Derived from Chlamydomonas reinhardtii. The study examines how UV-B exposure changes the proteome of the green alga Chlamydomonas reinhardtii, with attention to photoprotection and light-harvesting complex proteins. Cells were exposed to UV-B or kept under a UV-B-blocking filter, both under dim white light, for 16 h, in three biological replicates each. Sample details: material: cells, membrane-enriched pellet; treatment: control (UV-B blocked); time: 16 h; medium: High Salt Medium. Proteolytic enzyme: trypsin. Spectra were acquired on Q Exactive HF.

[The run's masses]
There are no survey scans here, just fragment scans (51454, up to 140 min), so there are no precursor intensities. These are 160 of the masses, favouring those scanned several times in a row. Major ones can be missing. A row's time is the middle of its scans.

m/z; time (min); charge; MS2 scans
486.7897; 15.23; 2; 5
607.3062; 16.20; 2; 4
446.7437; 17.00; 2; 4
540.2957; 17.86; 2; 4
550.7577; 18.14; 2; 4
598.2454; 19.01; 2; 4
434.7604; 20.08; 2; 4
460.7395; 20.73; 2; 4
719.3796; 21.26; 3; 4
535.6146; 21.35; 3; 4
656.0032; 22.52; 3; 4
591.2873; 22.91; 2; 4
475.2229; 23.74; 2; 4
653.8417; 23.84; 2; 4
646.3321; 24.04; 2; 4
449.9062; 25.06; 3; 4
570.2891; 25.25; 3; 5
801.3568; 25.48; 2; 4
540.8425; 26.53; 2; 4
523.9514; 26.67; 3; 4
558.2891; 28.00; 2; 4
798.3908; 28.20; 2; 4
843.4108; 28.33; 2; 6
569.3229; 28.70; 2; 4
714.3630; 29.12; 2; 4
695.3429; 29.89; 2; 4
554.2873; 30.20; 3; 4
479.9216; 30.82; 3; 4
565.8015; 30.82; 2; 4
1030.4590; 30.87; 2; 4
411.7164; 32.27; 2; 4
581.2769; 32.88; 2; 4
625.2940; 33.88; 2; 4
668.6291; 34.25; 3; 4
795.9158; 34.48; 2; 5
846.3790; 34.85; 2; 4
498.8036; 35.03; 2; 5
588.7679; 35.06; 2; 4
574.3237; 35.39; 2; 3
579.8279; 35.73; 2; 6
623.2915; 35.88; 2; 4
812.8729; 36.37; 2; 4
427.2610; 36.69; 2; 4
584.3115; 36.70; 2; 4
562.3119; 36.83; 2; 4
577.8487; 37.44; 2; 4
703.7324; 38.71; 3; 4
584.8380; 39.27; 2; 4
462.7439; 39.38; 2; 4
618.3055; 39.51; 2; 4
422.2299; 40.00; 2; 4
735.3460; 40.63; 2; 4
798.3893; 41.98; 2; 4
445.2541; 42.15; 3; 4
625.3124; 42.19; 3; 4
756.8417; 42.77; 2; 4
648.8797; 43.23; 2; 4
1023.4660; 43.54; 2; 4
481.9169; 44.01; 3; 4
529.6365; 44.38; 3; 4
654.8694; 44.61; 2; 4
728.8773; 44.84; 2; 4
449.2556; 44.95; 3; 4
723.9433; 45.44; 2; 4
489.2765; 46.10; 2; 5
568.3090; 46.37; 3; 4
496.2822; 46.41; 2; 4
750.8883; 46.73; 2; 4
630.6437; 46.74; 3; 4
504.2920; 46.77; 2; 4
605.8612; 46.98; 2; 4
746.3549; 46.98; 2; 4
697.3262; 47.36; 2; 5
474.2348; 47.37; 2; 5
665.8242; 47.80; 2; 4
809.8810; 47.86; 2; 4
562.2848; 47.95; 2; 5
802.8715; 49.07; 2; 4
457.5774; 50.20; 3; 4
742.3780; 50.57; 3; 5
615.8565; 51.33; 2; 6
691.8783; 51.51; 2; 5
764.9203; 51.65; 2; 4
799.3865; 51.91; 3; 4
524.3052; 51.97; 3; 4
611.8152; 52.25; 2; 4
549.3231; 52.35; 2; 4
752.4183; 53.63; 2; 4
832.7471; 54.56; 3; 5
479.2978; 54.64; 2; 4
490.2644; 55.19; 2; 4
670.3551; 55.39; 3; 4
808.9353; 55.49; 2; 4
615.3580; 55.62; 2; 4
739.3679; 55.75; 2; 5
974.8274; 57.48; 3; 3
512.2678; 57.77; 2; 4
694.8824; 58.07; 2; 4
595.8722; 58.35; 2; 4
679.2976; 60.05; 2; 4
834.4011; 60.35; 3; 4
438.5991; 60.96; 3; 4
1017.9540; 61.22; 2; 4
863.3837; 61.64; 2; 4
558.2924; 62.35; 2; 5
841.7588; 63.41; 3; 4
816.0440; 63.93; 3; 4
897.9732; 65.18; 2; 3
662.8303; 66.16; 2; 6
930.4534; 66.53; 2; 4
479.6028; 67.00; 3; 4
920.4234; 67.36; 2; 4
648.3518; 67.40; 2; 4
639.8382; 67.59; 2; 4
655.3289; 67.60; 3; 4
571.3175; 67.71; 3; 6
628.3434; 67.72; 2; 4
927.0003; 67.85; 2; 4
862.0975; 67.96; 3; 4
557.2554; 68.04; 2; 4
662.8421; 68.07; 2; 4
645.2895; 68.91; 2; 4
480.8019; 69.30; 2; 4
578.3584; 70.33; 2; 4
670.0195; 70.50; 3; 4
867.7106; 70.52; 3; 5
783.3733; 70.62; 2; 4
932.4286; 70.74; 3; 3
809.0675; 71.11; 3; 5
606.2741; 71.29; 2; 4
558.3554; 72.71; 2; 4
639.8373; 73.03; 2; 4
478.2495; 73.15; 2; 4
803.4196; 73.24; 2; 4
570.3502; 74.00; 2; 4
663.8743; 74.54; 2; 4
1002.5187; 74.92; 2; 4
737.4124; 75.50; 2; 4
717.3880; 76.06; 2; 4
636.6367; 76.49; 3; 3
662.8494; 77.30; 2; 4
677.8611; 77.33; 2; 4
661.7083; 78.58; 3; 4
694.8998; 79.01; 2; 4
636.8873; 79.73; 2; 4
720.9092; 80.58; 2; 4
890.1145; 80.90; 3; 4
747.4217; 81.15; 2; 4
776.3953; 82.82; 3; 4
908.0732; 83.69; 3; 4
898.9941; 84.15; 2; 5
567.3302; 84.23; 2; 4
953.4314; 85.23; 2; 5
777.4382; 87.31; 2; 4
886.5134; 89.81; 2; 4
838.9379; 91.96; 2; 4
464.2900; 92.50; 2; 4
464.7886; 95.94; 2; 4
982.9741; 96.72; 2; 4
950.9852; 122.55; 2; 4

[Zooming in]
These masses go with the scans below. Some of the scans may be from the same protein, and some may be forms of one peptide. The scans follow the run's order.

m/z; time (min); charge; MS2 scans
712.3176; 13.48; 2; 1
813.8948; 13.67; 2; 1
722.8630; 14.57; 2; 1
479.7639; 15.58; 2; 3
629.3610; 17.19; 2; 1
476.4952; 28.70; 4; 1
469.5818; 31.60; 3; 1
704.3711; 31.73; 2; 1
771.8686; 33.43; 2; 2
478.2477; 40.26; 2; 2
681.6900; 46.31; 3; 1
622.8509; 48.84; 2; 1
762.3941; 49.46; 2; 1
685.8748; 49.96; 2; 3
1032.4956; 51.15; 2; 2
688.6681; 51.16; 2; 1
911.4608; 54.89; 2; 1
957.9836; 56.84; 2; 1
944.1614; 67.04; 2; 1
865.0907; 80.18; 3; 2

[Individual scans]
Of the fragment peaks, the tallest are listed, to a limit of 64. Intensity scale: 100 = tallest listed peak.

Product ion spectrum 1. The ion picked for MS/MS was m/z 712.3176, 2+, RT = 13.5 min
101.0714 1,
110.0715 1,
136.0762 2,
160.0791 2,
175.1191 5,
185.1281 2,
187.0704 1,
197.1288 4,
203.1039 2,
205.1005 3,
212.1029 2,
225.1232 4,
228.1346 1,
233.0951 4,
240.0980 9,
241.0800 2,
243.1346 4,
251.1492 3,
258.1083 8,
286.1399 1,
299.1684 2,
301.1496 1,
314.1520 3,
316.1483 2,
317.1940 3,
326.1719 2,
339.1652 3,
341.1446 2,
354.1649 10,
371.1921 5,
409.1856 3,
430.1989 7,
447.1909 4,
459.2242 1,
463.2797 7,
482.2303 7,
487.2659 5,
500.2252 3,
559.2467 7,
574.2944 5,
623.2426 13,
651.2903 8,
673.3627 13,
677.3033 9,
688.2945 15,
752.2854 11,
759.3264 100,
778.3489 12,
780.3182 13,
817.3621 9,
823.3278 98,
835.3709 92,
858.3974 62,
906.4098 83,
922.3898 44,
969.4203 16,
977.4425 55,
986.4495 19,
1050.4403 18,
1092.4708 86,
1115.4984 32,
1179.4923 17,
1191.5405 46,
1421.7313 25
Candidate: MTVDAAGTC(+57.02)AEAAR
Confidence: 0.99
Alternatives: nothing close
Source protein: Ribosome biogenesis regulatory protein (CHLRE_01g020950v5, A0A2K3E650)
Assigned peaks:
101.0714 1 ?,
110.0715 1 ?,
136.0762 2 ?,
160.0791 2 ?,
175.1191 5 y1+,
185.1281 2 ?,
187.0704 1 internal-DA,
197.1288 4 ?,
203.1039 2 ?,
205.1005 3 a2+,
212.1029 2 ?,
225.1232 4 ?,
228.1346 1 ?,
233.0951 4 b2+,
240.0980 9 ?,
241.0800 2 ?,
243.1346 4 ?,
251.1492 3 ?,
258.1083 8 internal-DAA,
286.1399 1 internal-VDA,
299.1684 2 ?,
301.1496 1 internal-AAGT,
314.1520 3 b3-H2O+,
316.1483 2 internal-TVD,
317.1940 3 y3+,
326.1719 2 ?,
339.1652 3 ?,
341.1446 2 ?,
354.1649 10 ?,
371.1921 5 ?,
409.1856 3 y8-H2O++,
430.1989 7 ?,
447.1909 4 b4+,
459.2242 1 ?,
463.2797 7 ?,
482.2303 7 ?,
487.2659 5 ?,
500.2252 3 ?,
559.2467 7 ?,
574.2944 5 ?,
623.2426 13 ?,
651.2903 8 ?,
673.3627 13 ?,
677.3033 9 y6+,
688.2945 15 ?,
752.2854 11 ?,
759.3264 100 ?,
778.3489 12 y7+,
780.3182 13 ?,
817.3621 9 y8-H2O+,
823.3278 98 ?,
835.3709 92 y8+,
858.3974 62 ?,
906.4098 83 y9+,
922.3898 44 ?,
969.4203 16 ?,
977.4425 55 y10+,
986.4495 19 ?,
1050.4403 18 ?,
1092.4708 86 y11+,
1115.4984 32 ?,
1179.4923 17 ?,
1191.5405 46 y12+,
1421.7313 25 ?
Likely interfering peptide: ELEQVAEEM(+15.99)DGR/2 at m/z 711.31, with b2+ 243.1346, y5+ 623.2426, y6+ 752.2854, y7+ 823.3278, y8+ 922.3898, y10+ 1179.4923

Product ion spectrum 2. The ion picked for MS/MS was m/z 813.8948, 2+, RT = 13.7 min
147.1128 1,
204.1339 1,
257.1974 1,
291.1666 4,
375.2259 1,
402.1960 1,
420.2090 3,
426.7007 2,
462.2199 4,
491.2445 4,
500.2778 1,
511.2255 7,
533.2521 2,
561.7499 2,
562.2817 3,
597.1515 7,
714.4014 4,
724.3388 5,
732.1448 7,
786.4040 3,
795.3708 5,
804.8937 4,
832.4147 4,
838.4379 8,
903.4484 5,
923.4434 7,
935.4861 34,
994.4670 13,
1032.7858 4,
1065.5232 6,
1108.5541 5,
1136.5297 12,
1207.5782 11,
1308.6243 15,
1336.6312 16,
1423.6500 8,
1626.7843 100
Candidate: (-17.03)-QRQDAAAAGAAAAAESGK
Confidence: 0.99
Alternatives: nothing close
Source protein: tRNA (guanine-N(7)-)-methyltransferase non-catalytic subunit (CHLRE_08g374800v5, A0A2K3DHL4)
Assigned peaks:
147.1128 1 y1+,
204.1339 1 y2+,
257.1974 1 ?,
291.1666 4 y3+,
375.2259 1 ?,
402.1960 1 y4-H2O+,
420.2090 3 y4+,
426.7007 2 b9++,
462.2199 4 b10++,
491.2445 4 y5+,
500.2778 1 ?,
511.2255 7 b4+,
533.2521 2 b12++,
561.7499 2 ?,
562.2817 3 y6+,
597.1515 7 ?,
714.4014 4 ?,
724.3388 5 b7+,
732.1448 7 ?,
786.4040 3 ?,
795.3708 5 b8+,
804.8937 4 p-H2O++,
832.4147 4 y10+,
838.4379 8 ?,
903.4484 5 y11+,
923.4434 7 ?,
935.4861 34 ?,
994.4670 13 b11+,
1032.7858 4 ?,
1065.5232 6 ?,
1108.5541 5 a13+,
1136.5297 12 b13+,
1207.5782 11 b14+,
1308.6243 15 a15+,
1336.6312 16 b15+,
1423.6500 8 b16+,
1626.7843 100 p+

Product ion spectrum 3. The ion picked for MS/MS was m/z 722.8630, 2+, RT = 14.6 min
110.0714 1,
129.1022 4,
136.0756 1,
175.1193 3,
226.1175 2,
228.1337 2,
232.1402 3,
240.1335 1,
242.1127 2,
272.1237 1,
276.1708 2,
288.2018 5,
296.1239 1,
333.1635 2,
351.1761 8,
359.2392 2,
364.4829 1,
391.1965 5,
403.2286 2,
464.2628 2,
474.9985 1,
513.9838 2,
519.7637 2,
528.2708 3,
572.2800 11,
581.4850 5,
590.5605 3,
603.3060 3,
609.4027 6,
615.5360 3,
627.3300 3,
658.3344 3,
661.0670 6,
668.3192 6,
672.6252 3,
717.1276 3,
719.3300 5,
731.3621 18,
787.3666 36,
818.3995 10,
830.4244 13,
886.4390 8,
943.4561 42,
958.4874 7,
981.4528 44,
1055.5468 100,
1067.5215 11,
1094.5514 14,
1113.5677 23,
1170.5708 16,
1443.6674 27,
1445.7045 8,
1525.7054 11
Candidate: VNHIYVNSDDIR
Confidence: 0.99
Alternatives: nothing close
Source protein: MPN domain-containing protein (CHLRE_01g016050v5, A0A2K3E5Q8)
Assigned peaks:
110.0714 1 imm(H),
129.1022 4 ?,
136.0756 1 imm(Y),
175.1193 3 y1+,
226.1175 2 ?,
228.1337 2 ?,
232.1402 3 ?,
240.1335 1 ?,
242.1127 2 ?,
272.1237 1 ?,
276.1708 2 ?,
288.2018 5 y2+,
296.1239 1 ?,
333.1635 2 b3-H2O+,
351.1761 8 b3+,
359.2392 2 ?,
364.4829 1 ?,
391.1965 5 ?,
403.2286 2 y3+,
464.2628 2 b4+,
474.9985 1 ?,
513.9838 2 ?,
519.7637 2 ?,
528.2708 3 ?,
572.2800 11 ?,
581.4850 5 ?,
590.5605 3 ?,
603.3060 3 ?,
609.4027 6 ?,
615.5360 3 ?,
627.3300 3 b5+,
658.3344 3 ?,
661.0670 6 ?,
668.3192 6 ?,
672.6252 3 ?,
717.1276 3 ?,
719.3300 5 y6+,
731.3621 18 ?,
787.3666 36 ?,
818.3995 10 y7+,
830.4244 13 ?,
886.4390 8 ?,
943.4561 42 ?,
958.4874 7 ?,
981.4528 44 y8+,
1055.5468 100 ?,
1067.5215 11 ?,
1094.5514 14 y9+,
1113.5677 23 ?,
1170.5708 16 ?,
1443.6674 27 ?,
1445.7045 8 ?,
1525.7054 11 ?
Likely interfering peptide: TSAAGLGVGSAPGADGR/2 at m/z 722.36, with y2+ 232.1402, y6+ 572.2800, y9+ 787.3666, y10+ 886.4390, y11+ 943.4561, y13+ 1113.5677

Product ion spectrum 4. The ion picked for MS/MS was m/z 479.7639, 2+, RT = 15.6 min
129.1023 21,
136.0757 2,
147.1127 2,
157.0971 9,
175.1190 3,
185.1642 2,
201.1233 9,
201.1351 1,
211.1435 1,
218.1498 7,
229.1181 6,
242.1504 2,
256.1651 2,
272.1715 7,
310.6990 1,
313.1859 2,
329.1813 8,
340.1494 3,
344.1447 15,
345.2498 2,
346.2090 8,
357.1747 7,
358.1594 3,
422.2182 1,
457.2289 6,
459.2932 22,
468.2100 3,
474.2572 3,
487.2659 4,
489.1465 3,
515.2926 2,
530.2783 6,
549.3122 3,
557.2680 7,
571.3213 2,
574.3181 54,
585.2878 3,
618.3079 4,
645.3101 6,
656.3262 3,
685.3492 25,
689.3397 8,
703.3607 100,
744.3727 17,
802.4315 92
Candidate: GVVEDLQAK
Confidence: 0.99
Alternatives: nothing close
Source protein: Photosystem I reaction center subunit N, chloroplastic (psaN, Q9AXJ2)
Assigned peaks:
129.1023 21 a2+,
136.0757 2 ?,
147.1127 2 y1+,
157.0971 9 b2+,
175.1190 3 ?,
185.1642 2 ?,
201.1233 9 y2-NH3+,
201.1351 1 ?,
211.1435 1 ?,
218.1498 7 y2+,
229.1181 6 internal-VE,
242.1504 2 internal-LQ,
256.1651 2 b3+,
272.1715 7 ?,
310.6990 1 ?,
313.1859 2 internal-LQA,
329.1813 8 y3-NH3+,
340.1494 3 internal-EDL-H2O,
344.1447 15 internal-VED,
345.2498 2 ?,
346.2090 8 y3+,
357.1747 7 internal-DLQ,
358.1594 3 internal-EDL,
422.2182 1 ?,
457.2289 6 internal-VEDL,
459.2932 22 y4+,
468.2100 3 ?,
474.2572 3 ?,
487.2659 4 ?,
489.1465 3 ?,
515.2926 2 ?,
530.2783 6 ?,
549.3122 3 ?,
557.2680 7 ?,
571.3213 2 ?,
574.3181 54 y5+,
585.2878 3 ?,
618.3079 4 ?,
645.3101 6 ?,
656.3262 3 ?,
685.3492 25 y6-H2O+,
689.3397 8 ?,
703.3607 100 y6+,
744.3727 17 ?,
802.4315 92 y7+

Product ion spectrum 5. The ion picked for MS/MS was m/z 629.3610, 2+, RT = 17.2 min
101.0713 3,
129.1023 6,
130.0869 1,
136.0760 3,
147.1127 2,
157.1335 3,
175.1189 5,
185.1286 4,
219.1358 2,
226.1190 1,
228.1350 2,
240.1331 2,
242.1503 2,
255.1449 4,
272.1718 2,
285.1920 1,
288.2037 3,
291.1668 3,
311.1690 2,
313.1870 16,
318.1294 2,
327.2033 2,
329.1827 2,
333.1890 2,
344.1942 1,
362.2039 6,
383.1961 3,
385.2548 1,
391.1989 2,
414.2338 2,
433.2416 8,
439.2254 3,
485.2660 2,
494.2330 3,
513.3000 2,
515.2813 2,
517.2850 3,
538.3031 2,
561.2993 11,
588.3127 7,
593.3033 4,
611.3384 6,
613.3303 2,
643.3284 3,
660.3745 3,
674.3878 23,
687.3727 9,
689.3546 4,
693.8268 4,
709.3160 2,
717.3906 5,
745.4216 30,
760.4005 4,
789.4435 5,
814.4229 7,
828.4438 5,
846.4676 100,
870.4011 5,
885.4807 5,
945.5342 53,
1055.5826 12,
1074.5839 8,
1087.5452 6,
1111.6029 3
Candidate: IAQVTALQAAGSK
Confidence: 0.99
Alternatives: nothing close
Source protein: valine--tRNA ligase (CHLRE_07g350500v5, A0A2K3DL88)
Assigned peaks:
101.0713 3 imm(Q),
129.1023 6 y1-H2O+,
130.0869 1 y1-NH3+,
136.0760 3 ?,
147.1127 2 y1+,
157.1335 3 a2+,
175.1189 5 ?,
185.1286 4 b2+,
219.1358 2 ?,
226.1190 1 ?,
228.1350 2 internal-QV,
240.1331 2 ?,
242.1503 2 internal-LQ,
255.1449 4 ?,
272.1718 2 ?,
285.1920 1 a3+,
288.2037 3 ?,
291.1668 3 y3+,
311.1690 2 ?,
313.1870 16 b3+,
318.1294 2 ?,
327.2033 2 ?,
329.1827 2 y7-NH3++,
333.1890 2 ?,
344.1942 1 y4-H2O+,
362.2039 6 y4+,
383.1961 3 ?,
385.2548 1 ?,
391.1989 2 ?,
414.2338 2 internal-TALQ,
433.2416 8 y5+,
439.2254 3 ?,
485.2660 2 ?,
494.2330 3 ?,
513.3000 2 b5+,
515.2813 2 ?,
517.2850 3 ?,
538.3031 2 ?,
561.2993 11 y6+,
588.3127 7 ?,
593.3033 4 ?,
611.3384 6 ?,
613.3303 2 ?,
643.3284 3 ?,
660.3745 3 ?,
674.3878 23 y7+,
687.3727 9 ?,
689.3546 4 ?,
693.8268 4 ?,
709.3160 2 ?,
717.3906 5 ?,
745.4216 30 y8+,
760.4005 4 ?,
789.4435 5 ?,
814.4229 7 ?,
828.4438 5 ?,
846.4676 100 y9+,
870.4011 5 ?,
885.4807 5 ?,
945.5342 53 y10+,
1055.5826 12 y11-H2O+,
1074.5839 8 ?,
1087.5452 6 ?,
1111.6029 3 b12+

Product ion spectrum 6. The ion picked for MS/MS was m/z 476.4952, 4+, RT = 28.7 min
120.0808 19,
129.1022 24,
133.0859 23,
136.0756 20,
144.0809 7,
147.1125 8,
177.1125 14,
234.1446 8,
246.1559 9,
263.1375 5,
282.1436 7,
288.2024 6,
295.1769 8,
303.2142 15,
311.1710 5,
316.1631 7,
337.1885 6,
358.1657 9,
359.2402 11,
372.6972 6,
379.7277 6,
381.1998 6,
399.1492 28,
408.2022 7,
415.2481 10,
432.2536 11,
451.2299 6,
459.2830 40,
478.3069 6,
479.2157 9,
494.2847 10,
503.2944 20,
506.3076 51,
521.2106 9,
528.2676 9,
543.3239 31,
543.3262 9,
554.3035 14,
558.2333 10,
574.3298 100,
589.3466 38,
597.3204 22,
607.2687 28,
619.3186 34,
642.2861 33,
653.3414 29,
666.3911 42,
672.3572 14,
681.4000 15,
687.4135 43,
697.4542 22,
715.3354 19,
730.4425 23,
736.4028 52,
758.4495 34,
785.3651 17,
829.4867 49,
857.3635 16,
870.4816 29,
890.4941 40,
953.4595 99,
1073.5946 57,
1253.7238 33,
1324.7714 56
Candidate: STDKPGEDPFAALAAEKR
Confidence: 0.99
Alternatives: nothing close
Source protein: Ribosome biogenesis regulatory protein (CHLRE_01g020950v5, A0A2K3E650)
Assigned peaks:
120.0808 19 imm(F),
129.1022 24 ?,
133.0859 23 ?,
136.0756 20 ?,
144.0809 7 ?,
147.1125 8 ?,
177.1125 14 ?,
234.1446 8 ?,
246.1559 9 ?,
263.1375 5 ?,
282.1436 7 ?,
288.2024 6 ?,
295.1769 8 ?,
303.2142 15 y2+,
311.1710 5 ?,
316.1631 7 internal-PFA,
337.1885 6 ?,
358.1657 9 b7++,
359.2402 11 ?,
372.6972 6 ?,
379.7277 6 y7++,
381.1998 6 ?,
399.1492 28 internal-PGED,
408.2022 7 ?,
415.2481 10 y8++,
432.2536 11 y3+,
451.2299 6 ?,
459.2830 40 ?,
478.3069 6 ?,
479.2157 9 ?,
494.2847 10 ?,
503.2944 20 y4+,
506.3076 51 ?,
521.2106 9 ?,
528.2676 9 ?,
543.3239 31 ?,
543.3262 9 ?,
554.3035 14 ?,
558.2333 10 ?,
574.3298 100 y5+,
589.3466 38 ?,
597.3204 22 ?,
607.2687 28 ?,
619.3186 34 ?,
642.2861 33 ?,
653.3414 29 ?,
666.3911 42 ?,
672.3572 14 ?,
681.4000 15 ?,
687.4135 43 y6+,
697.4542 22 ?,
715.3354 19 b7+,
730.4425 23 ?,
736.4028 52 ?,
758.4495 34 y7+,
785.3651 17 ?,
829.4867 49 y8+,
857.3635 16 ?,
870.4816 29 ?,
890.4941 40 ?,
953.4595 99 ?,
1073.5946 57 y10+,
1253.7238 33 ?,
1324.7714 56 ?

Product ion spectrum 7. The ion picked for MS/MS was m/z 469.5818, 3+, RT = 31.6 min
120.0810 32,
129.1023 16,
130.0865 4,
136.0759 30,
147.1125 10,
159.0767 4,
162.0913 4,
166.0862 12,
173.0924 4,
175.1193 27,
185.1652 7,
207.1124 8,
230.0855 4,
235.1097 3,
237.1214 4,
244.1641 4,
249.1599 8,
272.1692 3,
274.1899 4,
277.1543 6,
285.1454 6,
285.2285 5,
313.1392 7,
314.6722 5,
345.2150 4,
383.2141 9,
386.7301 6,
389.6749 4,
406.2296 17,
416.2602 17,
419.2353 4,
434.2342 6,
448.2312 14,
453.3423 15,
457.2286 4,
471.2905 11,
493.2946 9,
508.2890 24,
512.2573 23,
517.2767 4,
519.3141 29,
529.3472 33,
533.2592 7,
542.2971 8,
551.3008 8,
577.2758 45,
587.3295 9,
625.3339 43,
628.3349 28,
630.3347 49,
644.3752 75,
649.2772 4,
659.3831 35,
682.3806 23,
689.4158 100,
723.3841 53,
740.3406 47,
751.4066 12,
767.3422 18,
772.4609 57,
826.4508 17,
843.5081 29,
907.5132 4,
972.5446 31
Candidate: FSAEEAKDLIQR
Confidence: 0.99
Alternatives: nothing close
Source protein: MPN domain-containing protein (CHLRE_01g016050v5, A0A2K3E5Q8)
Assigned peaks:
120.0810 32 imm(F),
129.1023 16 ?,
130.0865 4 ?,
136.0759 30 ?,
147.1125 10 ?,
159.0767 4 ?,
162.0913 4 ?,
166.0862 12 ?,
173.0924 4 ?,
175.1193 27 y1+,
185.1652 7 ?,
207.1124 8 a2+,
230.0855 4 ?,
235.1097 3 b2+,
237.1214 4 ?,
244.1641 4 ?,
249.1599 8 ?,
272.1692 3 ?,
274.1899 4 ?,
277.1543 6 ?,
285.1454 6 ?,
285.2285 5 ?,
313.1392 7 ?,
314.6722 5 ?,
345.2150 4 ?,
383.2141 9 ?,
386.7301 6 ?,
389.6749 4 ?,
406.2296 17 ?,
416.2602 17 y3+,
419.2353 4 ?,
434.2342 6 ?,
448.2312 14 ?,
453.3423 15 ?,
457.2286 4 ?,
471.2905 11 ?,
493.2946 9 ?,
508.2890 24 ?,
512.2573 23 ?,
517.2767 4 ?,
519.3141 29 ?,
529.3472 33 y4+,
533.2592 7 ?,
542.2971 8 y9-H2O++,
551.3008 8 y9++,
577.2758 45 ?,
587.3295 9 ?,
625.3339 43 ?,
628.3349 28 ?,
630.3347 49 y11++,
644.3752 75 y5+,
649.2772 4 ?,
659.3831 35 ?,
682.3806 23 ?,
689.4158 100 ?,
723.3841 53 ?,
740.3406 47 ?,
751.4066 12 ?,
767.3422 18 ?,
772.4609 57 y6+,
826.4508 17 ?,
843.5081 29 y7+,
907.5132 4 ?,
972.5446 31 y8+

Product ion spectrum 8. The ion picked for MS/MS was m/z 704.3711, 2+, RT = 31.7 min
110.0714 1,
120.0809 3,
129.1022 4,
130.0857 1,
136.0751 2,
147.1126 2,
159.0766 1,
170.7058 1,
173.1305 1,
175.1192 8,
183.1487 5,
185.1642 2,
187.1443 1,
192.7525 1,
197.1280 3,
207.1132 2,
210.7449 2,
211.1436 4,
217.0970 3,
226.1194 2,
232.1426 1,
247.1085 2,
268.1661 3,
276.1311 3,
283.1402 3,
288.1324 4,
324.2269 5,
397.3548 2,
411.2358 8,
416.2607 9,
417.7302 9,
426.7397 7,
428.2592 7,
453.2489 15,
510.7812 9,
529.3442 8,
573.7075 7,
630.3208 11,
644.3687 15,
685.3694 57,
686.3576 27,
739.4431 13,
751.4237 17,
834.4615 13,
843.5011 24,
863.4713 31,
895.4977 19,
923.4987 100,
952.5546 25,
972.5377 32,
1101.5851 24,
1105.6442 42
Candidate: FSAEEAKDLIQR via the M+1 peak
Confidence: 0.99
Alternatives: nothing close
Source protein: MPN domain-containing protein (CHLRE_01g016050v5, A0A2K3E5Q8)
Assigned peaks:
110.0714 1 ?,
120.0809 3 imm(F),
129.1022 4 ?,
130.0857 1 ?,
136.0751 2 ?,
147.1126 2 ?,
159.0766 1 ?,
170.7058 1 ?,
173.1305 1 ?,
175.1192 8 y1+,
183.1487 5 ?,
185.1642 2 ?,
187.1443 1 ?,
192.7525 1 ?,
197.1280 3 ?,
207.1132 2 a2+,
210.7449 2 ?,
211.1436 4 ?,
217.0970 3 b2-H2O+,
226.1194 2 ?,
232.1426 1 ?,
247.1085 2 ?,
268.1661 3 ?,
276.1311 3 ?,
283.1402 3 ?,
288.1324 4 b3-H2O+,
324.2269 5 ?,
397.3548 2 ?,
411.2358 8 ?,
416.2607 9 y3+,
417.7302 9 ?,
426.7397 7 ?,
428.2592 7 ?,
453.2489 15 ?,
510.7812 9 ?,
529.3442 8 y4+,
573.7075 7 ?,
630.3208 11 ?,
644.3687 15 y5+,
685.3694 57 ?,
686.3576 27 ?,
739.4431 13 ?,
751.4237 17 ?,
834.4615 13 ?,
843.5011 24 y7+,
863.4713 31 ?,
895.4977 19 ?,
923.4987 100 ?,
952.5546 25 ?,
972.5377 32 y8+,
1101.5851 24 y9+,
1105.6442 42 ?

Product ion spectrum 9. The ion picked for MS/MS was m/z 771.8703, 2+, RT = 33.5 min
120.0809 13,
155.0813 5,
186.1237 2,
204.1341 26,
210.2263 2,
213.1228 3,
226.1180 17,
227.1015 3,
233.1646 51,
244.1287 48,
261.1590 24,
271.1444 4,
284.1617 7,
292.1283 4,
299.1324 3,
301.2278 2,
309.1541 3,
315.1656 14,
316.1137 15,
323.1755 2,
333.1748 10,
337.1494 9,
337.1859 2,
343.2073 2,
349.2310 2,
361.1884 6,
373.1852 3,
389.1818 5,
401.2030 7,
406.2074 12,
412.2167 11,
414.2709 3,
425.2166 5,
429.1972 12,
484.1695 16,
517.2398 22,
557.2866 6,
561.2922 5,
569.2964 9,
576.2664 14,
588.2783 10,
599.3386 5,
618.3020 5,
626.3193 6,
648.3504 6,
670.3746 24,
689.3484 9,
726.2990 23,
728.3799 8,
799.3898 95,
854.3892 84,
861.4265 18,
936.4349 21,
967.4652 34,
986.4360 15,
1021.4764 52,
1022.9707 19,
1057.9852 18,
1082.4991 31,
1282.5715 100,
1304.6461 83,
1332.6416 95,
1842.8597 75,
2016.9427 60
Candidate: FIAEDIKIEC(+47.98)EGK
Confidence: 0.90
Alternatives: nothing close
Source protein: Photosystem I reaction center subunit N, chloroplastic (psaN, Q9AXJ2)
Assigned peaks:
120.0809 13 imm(F),
155.0813 5 ?,
186.1237 2 y2-H2O+,
204.1341 26 y2+,
210.2263 2 ?,
213.1228 3 ?,
226.1180 17 ?,
227.1015 3 ?,
233.1646 51 a2+,
244.1287 48 ?,
261.1590 24 b2+,
271.1444 4 ?,
284.1617 7 ?,
292.1283 4 ?,
299.1324 3 ?,
301.2278 2 ?,
309.1541 3 ?,
315.1656 14 y3-H2O+,
316.1137 15 internal-AED,
323.1755 2 ?,
333.1748 10 y3+,
337.1494 9 ?,
337.1859 2 ?,
343.2073 2 ?,
349.2310 2 ?,
361.1884 6 ?,
373.1852 3 ?,
389.1818 5 ?,
401.2030 7 ?,
406.2074 12 ?,
412.2167 11 ?,
414.2709 3 ?,
425.2166 5 ?,
429.1972 12 internal-IAED,
484.1695 16 y4+,
517.2398 22 ?,
557.2866 6 ?,
561.2922 5 ?,
569.2964 9 ?,
576.2664 14 b5+,
588.2783 10 ?,
599.3386 5 ?,
618.3020 5 ?,
626.3193 6 ?,
648.3504 6 ?,
670.3746 24 ?,
689.3484 9 b6+,
726.2990 23 y6+,
728.3799 8 ?,
799.3898 95 ?,
854.3892 84 y7+,
861.4265 18 ?,
936.4349 21 ?,
967.4652 34 y8+,
986.4360 15 ?,
1021.4764 52 ?,
1022.9707 19 ?,
1057.9852 18 ?,
1082.4991 31 y9+,
1282.5715 100 y11+,
1304.6461 83 ?,
1332.6416 95 ?,
1842.8597 75 ?,
2016.9427 60 ?

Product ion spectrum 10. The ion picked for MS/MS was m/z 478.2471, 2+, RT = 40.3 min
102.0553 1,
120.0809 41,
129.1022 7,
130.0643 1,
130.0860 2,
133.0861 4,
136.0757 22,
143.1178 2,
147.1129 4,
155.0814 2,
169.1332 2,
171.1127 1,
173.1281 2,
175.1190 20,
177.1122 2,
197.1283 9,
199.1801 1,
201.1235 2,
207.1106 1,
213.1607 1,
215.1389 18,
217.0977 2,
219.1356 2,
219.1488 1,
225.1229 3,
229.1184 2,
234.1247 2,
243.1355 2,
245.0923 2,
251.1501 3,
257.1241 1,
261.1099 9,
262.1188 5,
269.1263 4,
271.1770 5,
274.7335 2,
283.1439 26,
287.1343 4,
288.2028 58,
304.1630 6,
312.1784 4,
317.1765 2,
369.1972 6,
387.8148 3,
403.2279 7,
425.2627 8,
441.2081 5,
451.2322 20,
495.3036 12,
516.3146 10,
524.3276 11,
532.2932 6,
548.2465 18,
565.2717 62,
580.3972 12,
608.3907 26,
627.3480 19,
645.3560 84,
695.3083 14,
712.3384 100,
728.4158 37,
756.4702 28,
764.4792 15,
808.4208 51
Candidate: FYEIDLR
Confidence: 0.99
Alternatives: nothing close
Source protein: U2A'/phosphoprotein 32 family A C-terminal domain-containing protein (CHLRE_16g679600v5, A0A2K3CV63)
Assigned peaks:
102.0553 1 imm(E),
120.0809 41 imm(F),
129.1022 7 ?,
130.0643 1 ?,
130.0860 2 ?,
133.0861 4 ?,
136.0757 22 imm(Y),
143.1178 2 ?,
147.1129 4 ?,
155.0814 2 ?,
169.1332 2 ?,
171.1127 1 ?,
173.1281 2 ?,
175.1190 20 y1+,
177.1122 2 ?,
197.1283 9 ?,
199.1801 1 ?,
201.1235 2 internal-ID-CO,
207.1106 1 ?,
213.1607 1 ?,
215.1389 18 internal-EI-CO,
217.0977 2 ?,
219.1356 2 ?,
219.1488 1 ?,
225.1229 3 internal-EI-H2O,
229.1184 2 internal-ID,
234.1247 2 ?,
243.1355 2 internal-EI,
245.0923 2 ?,
251.1501 3 ?,
257.1241 1 ?,
261.1099 9 ?,
262.1188 5 ?,
269.1263 4 ?,
271.1770 5 y2-NH3+,
274.7335 2 ?,
283.1439 26 a2+,
287.1343 4 ?,
288.2028 58 y2+,
304.1630 6 ?,
312.1784 4 ?,
317.1765 2 ?,
369.1972 6 ?,
387.8148 3 ?,
403.2279 7 y3+,
425.2627 8 ?,
441.2081 5 ?,
451.2322 20 ?,
495.3036 12 ?,
516.3146 10 y4+,
524.3276 11 ?,
532.2932 6 ?,
548.2465 18 ?,
565.2717 62 ?,
580.3972 12 ?,
608.3907 26 ?,
627.3480 19 y5-H2O+,
645.3560 84 y5+,
695.3083 14 ?,
712.3384 100 ?,
728.4158 37 ?,
756.4702 28 ?,
764.4792 15 ?,
808.4208 51 y6+
Likely interfering peptide: AARPVLVGFVLHR/3 at m/z 478.96, with y2+ 312.1784, y3+ 425.2627, b5+ 495.3036, y4+ 524.3276, b6+ 608.3907, y6+ 728.4158, b8+ 764.4792

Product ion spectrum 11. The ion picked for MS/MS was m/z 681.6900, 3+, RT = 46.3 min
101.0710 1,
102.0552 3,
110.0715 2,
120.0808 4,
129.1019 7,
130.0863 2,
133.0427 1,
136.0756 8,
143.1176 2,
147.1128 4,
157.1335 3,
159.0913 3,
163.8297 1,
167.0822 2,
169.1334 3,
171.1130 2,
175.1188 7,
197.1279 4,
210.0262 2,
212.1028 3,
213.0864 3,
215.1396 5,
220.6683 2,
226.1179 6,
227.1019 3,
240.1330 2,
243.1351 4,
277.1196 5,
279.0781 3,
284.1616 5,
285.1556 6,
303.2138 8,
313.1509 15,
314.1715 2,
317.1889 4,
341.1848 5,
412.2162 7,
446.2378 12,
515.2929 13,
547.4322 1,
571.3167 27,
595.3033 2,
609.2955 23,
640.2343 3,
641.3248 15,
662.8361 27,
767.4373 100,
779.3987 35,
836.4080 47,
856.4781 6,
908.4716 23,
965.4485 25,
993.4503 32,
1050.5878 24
Candidate: KYVDPNFEPSVPVPEVAR
Confidence: 0.60
Alternatives: nothing close
Source protein: Uncharacterized protein (CHLRE_09g387000v5, A8IZH9), if the peptide is right
Assigned peaks:
101.0710 1 ?,
102.0552 3 imm(E),
110.0715 2 ?,
120.0808 4 imm(F),
129.1019 7 ?,
130.0863 2 ?,
133.0427 1 ?,
136.0756 8 imm(Y),
143.1176 2 ?,
147.1128 4 ?,
157.1335 3 ?,
159.0913 3 ?,
163.8297 1 ?,
167.0822 2 ?,
169.1334 3 ?,
171.1130 2 ?,
175.1188 7 y1+,
197.1279 4 ?,
210.0262 2 ?,
212.1028 3 ?,
213.0864 3 ?,
215.1396 5 ?,
220.6683 2 ?,
226.1179 6 ?,
227.1019 3 ?,
240.1330 2 ?,
243.1351 4 ?,
277.1196 5 ?,
279.0781 3 ?,
284.1616 5 ?,
285.1556 6 ?,
303.2138 8 ?,
313.1509 15 ?,
314.1715 2 ?,
317.1889 4 ?,
341.1848 5 ?,
412.2162 7 ?,
446.2378 12 ?,
515.2929 13 ?,
547.4322 1 ?,
571.3167 27 y5+,
595.3033 2 ?,
609.2955 23 ?,
640.2343 3 ?,
641.3248 15 ?,
662.8361 27 ?,
767.4373 100 y7+,
779.3987 35 ?,
836.4080 47 ?,
856.4781 6 ?,
908.4716 23 ?,
965.4485 25 ?,
993.4503 32 ?,
1050.5878 24 y10+

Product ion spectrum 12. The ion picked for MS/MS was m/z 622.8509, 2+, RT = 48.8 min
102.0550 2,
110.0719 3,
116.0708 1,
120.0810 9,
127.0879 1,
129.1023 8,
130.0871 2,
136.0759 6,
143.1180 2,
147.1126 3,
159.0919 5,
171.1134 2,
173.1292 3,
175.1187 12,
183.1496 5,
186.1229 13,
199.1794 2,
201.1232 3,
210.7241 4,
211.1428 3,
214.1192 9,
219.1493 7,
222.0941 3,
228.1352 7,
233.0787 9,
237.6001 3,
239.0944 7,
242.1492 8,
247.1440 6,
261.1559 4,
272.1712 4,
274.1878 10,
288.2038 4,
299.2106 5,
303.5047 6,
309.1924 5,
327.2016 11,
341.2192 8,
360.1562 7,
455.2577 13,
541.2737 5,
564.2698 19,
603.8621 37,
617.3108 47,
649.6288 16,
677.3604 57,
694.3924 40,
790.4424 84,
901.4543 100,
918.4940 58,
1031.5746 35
Candidate: NVLQILSSNTR
Confidence: 0.99
Alternatives: nothing close
Source protein: Uncharacterized protein (CHLRE_10g418500v5, A0A2K3D906)
Assigned peaks:
102.0550 2 ?,
110.0719 3 ?,
116.0708 1 ?,
120.0810 9 ?,
127.0879 1 ?,
129.1023 8 ?,
130.0871 2 ?,
136.0759 6 ?,
143.1180 2 ?,
147.1126 3 ?,
159.0919 5 ?,
171.1134 2 ?,
173.1292 3 internal-LS-CO,
175.1187 12 y1+,
183.1496 5 ?,
186.1229 13 a2+,
199.1794 2 ?,
201.1232 3 internal-LS,
210.7241 4 ?,
211.1428 3 ?,
214.1192 9 b2+,
219.1493 7 ?,
222.0941 3 ?,
228.1352 7 ?,
233.0787 9 ?,
237.6001 3 ?,
239.0944 7 ?,
242.1492 8 internal-LQ,
247.1440 6 ?,
261.1559 4 ?,
272.1712 4 ?,
274.1878 10 ?,
288.2038 4 ?,
299.2106 5 a3+,
303.5047 6 ?,
309.1924 5 b3-H2O+,
327.2016 11 b3+,
341.2192 8 internal-VLQ,
360.1562 7 ?,
455.2577 13 b4+,
541.2737 5 ?,
564.2698 19 y5+,
603.8621 37 ?,
617.3108 47 ?,
649.6288 16 ?,
677.3604 57 y6+,
694.3924 40 ?,
790.4424 84 y7+,
901.4543 100 ?,
918.4940 58 y8+,
1031.5746 35 y9+

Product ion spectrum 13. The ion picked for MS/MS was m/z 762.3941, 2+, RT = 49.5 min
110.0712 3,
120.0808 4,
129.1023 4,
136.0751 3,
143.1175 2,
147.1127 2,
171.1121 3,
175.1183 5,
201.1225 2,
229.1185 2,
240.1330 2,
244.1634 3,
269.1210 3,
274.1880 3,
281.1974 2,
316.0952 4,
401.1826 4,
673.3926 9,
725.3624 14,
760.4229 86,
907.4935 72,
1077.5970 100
Candidate: AVEM(+15.99)GLFSSAQLVR
Confidence: 0.90
Alternatives: nothing close
Source protein: Uncharacterized protein (CHLRE_09g387000v5, A8IZH9)
Assigned peaks:
110.0712 3 ?,
120.0808 4 imm(F),
129.1023 4 ?,
136.0751 3 ?,
143.1175 2 a2+,
147.1127 2 ?,
171.1121 3 b2+,
175.1183 5 y1+,
201.1225 2 internal-VE-CO,
229.1185 2 internal-VE,
240.1330 2 ?,
244.1634 3 ?,
269.1210 3 ?,
274.1880 3 y2+,
281.1974 2 ?,
316.0952 4 ?,
401.1826 4 ?,
673.3926 9 y6+,
725.3624 14 ?,
760.4229 86 y7+,
907.4935 72 y8+,
1077.5970 100 y10+

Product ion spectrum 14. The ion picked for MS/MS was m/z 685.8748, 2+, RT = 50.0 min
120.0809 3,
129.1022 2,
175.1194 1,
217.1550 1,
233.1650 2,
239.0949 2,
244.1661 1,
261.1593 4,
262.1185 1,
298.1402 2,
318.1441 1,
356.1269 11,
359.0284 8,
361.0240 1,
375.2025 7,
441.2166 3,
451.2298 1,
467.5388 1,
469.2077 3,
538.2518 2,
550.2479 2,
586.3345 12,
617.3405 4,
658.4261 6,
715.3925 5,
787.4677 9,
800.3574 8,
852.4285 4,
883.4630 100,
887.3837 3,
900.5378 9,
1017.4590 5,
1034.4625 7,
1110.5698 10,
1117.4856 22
Candidate: LFNLPAEPVTGGR
Confidence: 0.90
Alternatives: nothing close
Source protein: Ribosome biogenesis regulatory protein (CHLRE_01g020950v5, A0A2K3E650)
Assigned peaks:
120.0809 3 imm(F),
129.1022 2 ?,
175.1194 1 y1+,
217.1550 1 ?,
233.1650 2 a2+,
239.0949 2 ?,
244.1661 1 ?,
261.1593 4 b2+,
262.1185 1 internal-FN,
298.1402 2 internal-PAE,
318.1441 1 ?,
356.1269 11 ?,
359.0284 8 ?,
361.0240 1 ?,
375.2025 7 b3+,
441.2166 3 ?,
451.2298 1 ?,
467.5388 1 ?,
469.2077 3 ?,
538.2518 2 ?,
550.2479 2 ?,
586.3345 12 y6+,
617.3405 4 ?,
658.4261 6 ?,
715.3925 5 ?,
787.4677 9 ?,
800.3574 8 ?,
852.4285 4 ?,
883.4630 100 y9+,
887.3837 3 ?,
900.5378 9 ?,
1017.4590 5 ?,
1034.4625 7 ?,
1110.5698 10 ?,
1117.4856 22 ?

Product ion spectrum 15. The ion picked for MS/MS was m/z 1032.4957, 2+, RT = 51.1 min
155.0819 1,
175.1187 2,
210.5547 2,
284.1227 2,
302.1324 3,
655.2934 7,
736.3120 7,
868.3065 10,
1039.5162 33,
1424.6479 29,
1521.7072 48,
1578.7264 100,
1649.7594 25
Candidate: ATEIAGPPQC(+57.02)PNEFLTYR
Confidence: 0.90
Alternatives: nothing close
Source protein: MPN domain-containing protein (CHLRE_01g016050v5, A0A2K3E5Q8)
Assigned peaks:
155.0819 1 b2-H2O+,
175.1187 2 y1+,
210.5547 2 ?,
284.1227 2 b3-H2O+,
302.1324 3 b3+,
655.2934 7 y10-H2O++,
736.3120 7 ?,
868.3065 10 ?,
1039.5162 33 y8+,
1424.6479 29 y11+,
1521.7072 48 y12+,
1578.7264 100 y13+,
1649.7594 25 y14+

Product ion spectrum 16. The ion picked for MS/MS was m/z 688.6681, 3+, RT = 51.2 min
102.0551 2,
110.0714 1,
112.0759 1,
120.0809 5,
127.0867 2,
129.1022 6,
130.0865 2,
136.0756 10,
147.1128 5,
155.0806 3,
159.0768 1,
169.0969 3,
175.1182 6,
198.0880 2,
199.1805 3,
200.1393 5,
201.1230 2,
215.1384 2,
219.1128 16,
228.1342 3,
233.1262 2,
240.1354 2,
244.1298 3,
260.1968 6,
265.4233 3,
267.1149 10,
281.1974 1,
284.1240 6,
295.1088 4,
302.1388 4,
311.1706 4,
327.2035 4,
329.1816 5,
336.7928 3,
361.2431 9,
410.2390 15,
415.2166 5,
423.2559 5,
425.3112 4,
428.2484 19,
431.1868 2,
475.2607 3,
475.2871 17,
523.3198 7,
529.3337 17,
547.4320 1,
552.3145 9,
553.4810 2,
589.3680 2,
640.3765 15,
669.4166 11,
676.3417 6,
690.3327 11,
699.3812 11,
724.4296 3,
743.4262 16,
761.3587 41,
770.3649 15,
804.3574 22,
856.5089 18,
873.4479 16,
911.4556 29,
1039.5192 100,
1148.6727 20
Same neutral mass as scan 15, in a different charge state and at about the same time. The peaks in common include scan 15's b3+, y1+ and y8+.
Candidate: ATEIAGPPQC(+57.02)PNEFLTYR
Confidence: 0.90
Alternatives: nothing close
Source protein: MPN domain-containing protein (CHLRE_01g016050v5, A0A2K3E5Q8)
Assigned peaks:
102.0551 2 imm(E),
110.0714 1 ?,
112.0759 1 ?,
120.0809 5 imm(F),
127.0867 2 ?,
129.1022 6 ?,
130.0865 2 ?,
136.0756 10 imm(Y),
147.1128 5 ?,
155.0806 3 b2-H2O+,
159.0768 1 ?,
169.0969 3 ?,
175.1182 6 y1+,
198.0880 2 ?,
199.1805 3 ?,
200.1393 5 ?,
201.1230 2 ?,
215.1384 2 ?,
219.1128 16 ?,
228.1342 3 ?,
233.1262 2 ?,
240.1354 2 ?,
244.1298 3 ?,
260.1968 6 ?,
265.4233 3 ?,
267.1149 10 ?,
281.1974 1 ?,
284.1240 6 b3-H2O+,
295.1088 4 ?,
302.1388 4 b3+,
311.1706 4 ?,
327.2035 4 ?,
329.1816 5 ?,
336.7928 3 ?,
361.2431 9 ?,
410.2390 15 ?,
415.2166 5 b4+,
423.2559 5 ?,
425.3112 4 ?,
428.2484 19 ?,
431.1868 2 ?,
475.2607 3 ?,
475.2871 17 ?,
523.3198 7 ?,
529.3337 17 ?,
547.4320 1 ?,
552.3145 9 y4+,
553.4810 2 ?,
589.3680 2 ?,
640.3765 15 ?,
669.4166 11 ?,
676.3417 6 ?,
690.3327 11 ?,
699.3812 11 y5+,
724.4296 3 ?,
743.4262 16 ?,
761.3587 41 y12++,
770.3649 15 ?,
804.3574 22 ?,
856.5089 18 ?,
873.4479 16 ?,
911.4556 29 ?,
1039.5192 100 y8+,
1148.6727 20 ?

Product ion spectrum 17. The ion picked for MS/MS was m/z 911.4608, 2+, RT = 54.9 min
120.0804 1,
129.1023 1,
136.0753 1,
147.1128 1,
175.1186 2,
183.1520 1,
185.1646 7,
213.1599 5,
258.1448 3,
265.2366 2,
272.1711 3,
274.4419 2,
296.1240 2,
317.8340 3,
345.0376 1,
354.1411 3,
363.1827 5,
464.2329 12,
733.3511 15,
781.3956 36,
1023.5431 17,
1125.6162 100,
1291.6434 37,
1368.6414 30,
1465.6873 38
Candidate: VIGSPSEEELGFITSEK
Confidence: 0.99
Alternatives: nothing close
Source protein: Mitogen-activated protein kinase (CrMPK2, Q9FXT7)
Assigned peaks:
120.0804 1 imm(F),
129.1023 1 y1-H2O+,
136.0753 1 ?,
147.1128 1 y1+,
175.1186 2 ?,
183.1520 1 ?,
185.1646 7 a2+,
213.1599 5 b2+,
258.1448 3 y2-H2O+,
265.2366 2 ?,
272.1711 3 ?,
274.4419 2 ?,
296.1240 2 ?,
317.8340 3 ?,
345.0376 1 ?,
354.1411 3 ?,
363.1827 5 y3+,
464.2329 12 y4+,
733.3511 15 y13++,
781.3956 36 y7+,
1023.5431 17 y9+,
1125.6162 100 ?,
1291.6434 37 ?,
1368.6414 30 y12+,
1465.6873 38 y13+

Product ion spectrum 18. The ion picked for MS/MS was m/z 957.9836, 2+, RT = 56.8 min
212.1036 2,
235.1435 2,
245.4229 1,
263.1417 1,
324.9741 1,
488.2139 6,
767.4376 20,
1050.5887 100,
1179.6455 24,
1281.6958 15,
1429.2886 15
Candidate: YVDPNFEPSVPVPEVAR
Confidence: 0.90
Alternatives: nothing close
Source protein: Uncharacterized protein (CHLRE_09g387000v5, A8IZH9)
Assigned peaks:
212.1036 2 internal-PN,
235.1435 2 a2+,
245.4229 1 ?,
263.1417 1 b2+,
324.9741 1 ?,
488.2139 6 internal-PNFE,
767.4376 20 y7+,
1050.5887 100 y10+,
1179.6455 24 y11+,
1281.6958 15 ?,
1429.2886 15 ?

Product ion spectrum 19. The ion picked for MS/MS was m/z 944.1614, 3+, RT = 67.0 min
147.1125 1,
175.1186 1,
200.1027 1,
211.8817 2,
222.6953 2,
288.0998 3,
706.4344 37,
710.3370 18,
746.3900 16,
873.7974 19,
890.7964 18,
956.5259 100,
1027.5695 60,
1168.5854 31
Candidate: AQAEAPAAPAADTPGGAALAVAPLGPQFAAR via the M+2 peak
Confidence: 0.60
Alternatives: nothing close
Source protein: Paladin (CHLRE_01g054800v5, A0A2K3E8A8), if the peptide is right
Assigned peaks:
147.1125 1 ?,
175.1186 1 y1+,
200.1027 1 b2+,
211.8817 2 ?,
222.6953 2 ?,
288.0998 3 ?,
706.4344 37 ?,
710.3370 18 b8+,
746.3900 16 y7+,
873.7974 19 ?,
890.7964 18 ?,
956.5259 100 y9+,
1027.5695 60 y10+,
1168.5854 31 ?

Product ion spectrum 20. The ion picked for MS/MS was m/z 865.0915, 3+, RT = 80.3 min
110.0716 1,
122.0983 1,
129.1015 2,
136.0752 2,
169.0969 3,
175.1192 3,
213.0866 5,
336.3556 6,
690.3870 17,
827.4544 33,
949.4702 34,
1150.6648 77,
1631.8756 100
Candidate: TEDPDLPAYYYDPLIHPIAAYR
Confidence: 0.60
Alternatives: nothing close
Source protein: MPN domain-containing protein (CHLRE_01g016050v5, A0A2K3E5Q8), if the peptide is right
Assigned peaks:
110.0716 1 imm(H),
122.0983 1 ?,
129.1015 2 ?,
136.0752 2 imm(Y),
169.0969 3 internal-PA,
175.1192 3 y1+,
213.0866 5 b2-H2O+,
336.3556 6 ?,
690.3870 17 y6+,
827.4544 33 y7+,
949.4702 34 ?,
1150.6648 77 y10+,
1631.8756 100 ?

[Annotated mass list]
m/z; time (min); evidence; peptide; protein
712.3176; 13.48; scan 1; MTVDAAGTC(+57.02)AEAAR; Ribosome biogenesis regulatory protein (A0A2K3E650)
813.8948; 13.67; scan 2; (-17.03)-QRQDAAAAGAAAAAESGK; tRNA (guanine-N(7)-)-methyltransferase non-catalytic subunit (A0A2K3DHL4)
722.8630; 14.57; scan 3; VNHIYVNSDDIR; MPN domain-containing protein (A0A2K3E5Q8)
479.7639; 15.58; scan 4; GVVEDLQAK; psaN
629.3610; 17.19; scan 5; IAQVTALQAAGSK; valine--tRNA ligase (A0A2K3DL88)
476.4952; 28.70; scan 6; STDKPGEDPFAALAAEKR; Ribosome biogenesis regulatory protein (A0A2K3E650)
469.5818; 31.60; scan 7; FSAEEAKDLIQR; MPN domain-containing protein (A0A2K3E5Q8)
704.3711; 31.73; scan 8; FSAEEAKDLIQR via the M+1 peak; MPN domain-containing protein (A0A2K3E5Q8)
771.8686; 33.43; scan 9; FIAEDIKIEC(+47.98)EGK; psaN
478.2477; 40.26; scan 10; FYEIDLR; U2A'/phosphoprotein 32 family A C-terminal domain-containing protein (A0A2K3CV63)
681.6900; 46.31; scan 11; KYVDPNFEPSVPVPEVAR (uncertain); Uncharacterized protein (A8IZH9), if the peptide is right
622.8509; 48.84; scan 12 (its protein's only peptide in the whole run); NVLQILSSNTR; Uncharacterized protein (A0A2K3D906) (rests on one peptide)
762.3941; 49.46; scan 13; AVEM(+15.99)GLFSSAQLVR; Uncharacterized protein (A8IZH9)
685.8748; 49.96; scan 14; LFNLPAEPVTGGR; Ribosome biogenesis regulatory protein (A0A2K3E650)
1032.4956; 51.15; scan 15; ATEIAGPPQC(+57.02)PNEFLTYR; MPN domain-containing protein (A0A2K3E5Q8)
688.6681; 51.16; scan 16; ATEIAGPPQC(+57.02)PNEFLTYR; MPN domain-containing protein (A0A2K3E5Q8)
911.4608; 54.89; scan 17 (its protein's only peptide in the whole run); VIGSPSEEELGFITSEK; CrMPK2 (rests on one peptide)
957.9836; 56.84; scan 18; YVDPNFEPSVPVPEVAR; Uncharacterized protein (A8IZH9)
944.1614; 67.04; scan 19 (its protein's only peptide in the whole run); AQAEAPAAPAADTPGGAALAVAPLGPQFAAR via the M+2 peak (uncertain); Paladin (A0A2K3E8A8), if the peptide is right (rests on one peptide)
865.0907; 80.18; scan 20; TEDPDLPAYYYDPLIHPIAAYR (uncertain); MPN domain-containing protein (A0A2K3E5Q8), if the peptide is right

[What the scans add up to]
- Scans 1, 6 and 14: 3 peptides of Ribosome biogenesis regulatory protein (CHLRE_01g020950v5, A0A2K3E650). These scans cover residues 47-60, 70-82 and 156-173 of its 406 residues.
- Scans 3, 7, 8, 15 and 16: 3 peptides of MPN domain-containing protein (CHLRE_01g016050v5, A0A2K3E5Q8). These scans cover residues 1122-1139, 1165-1176 and 2151-2162 of its 2398 residues. Scan 20 may belong here too.
- Scans 4 and 9: 2 peptides of Photosystem I reaction center subunit N, chloroplastic (psaN, Q9AXJ2). These scans cover residues 54-62 and 113-125 of its 139 residues.
- Scans 13 and 18: 2 peptides of Uncharacterized protein (CHLRE_09g387000v5, A8IZH9). These scans cover residues 195-208 and 372-388 of its 620 residues. Scan 11 may belong here too.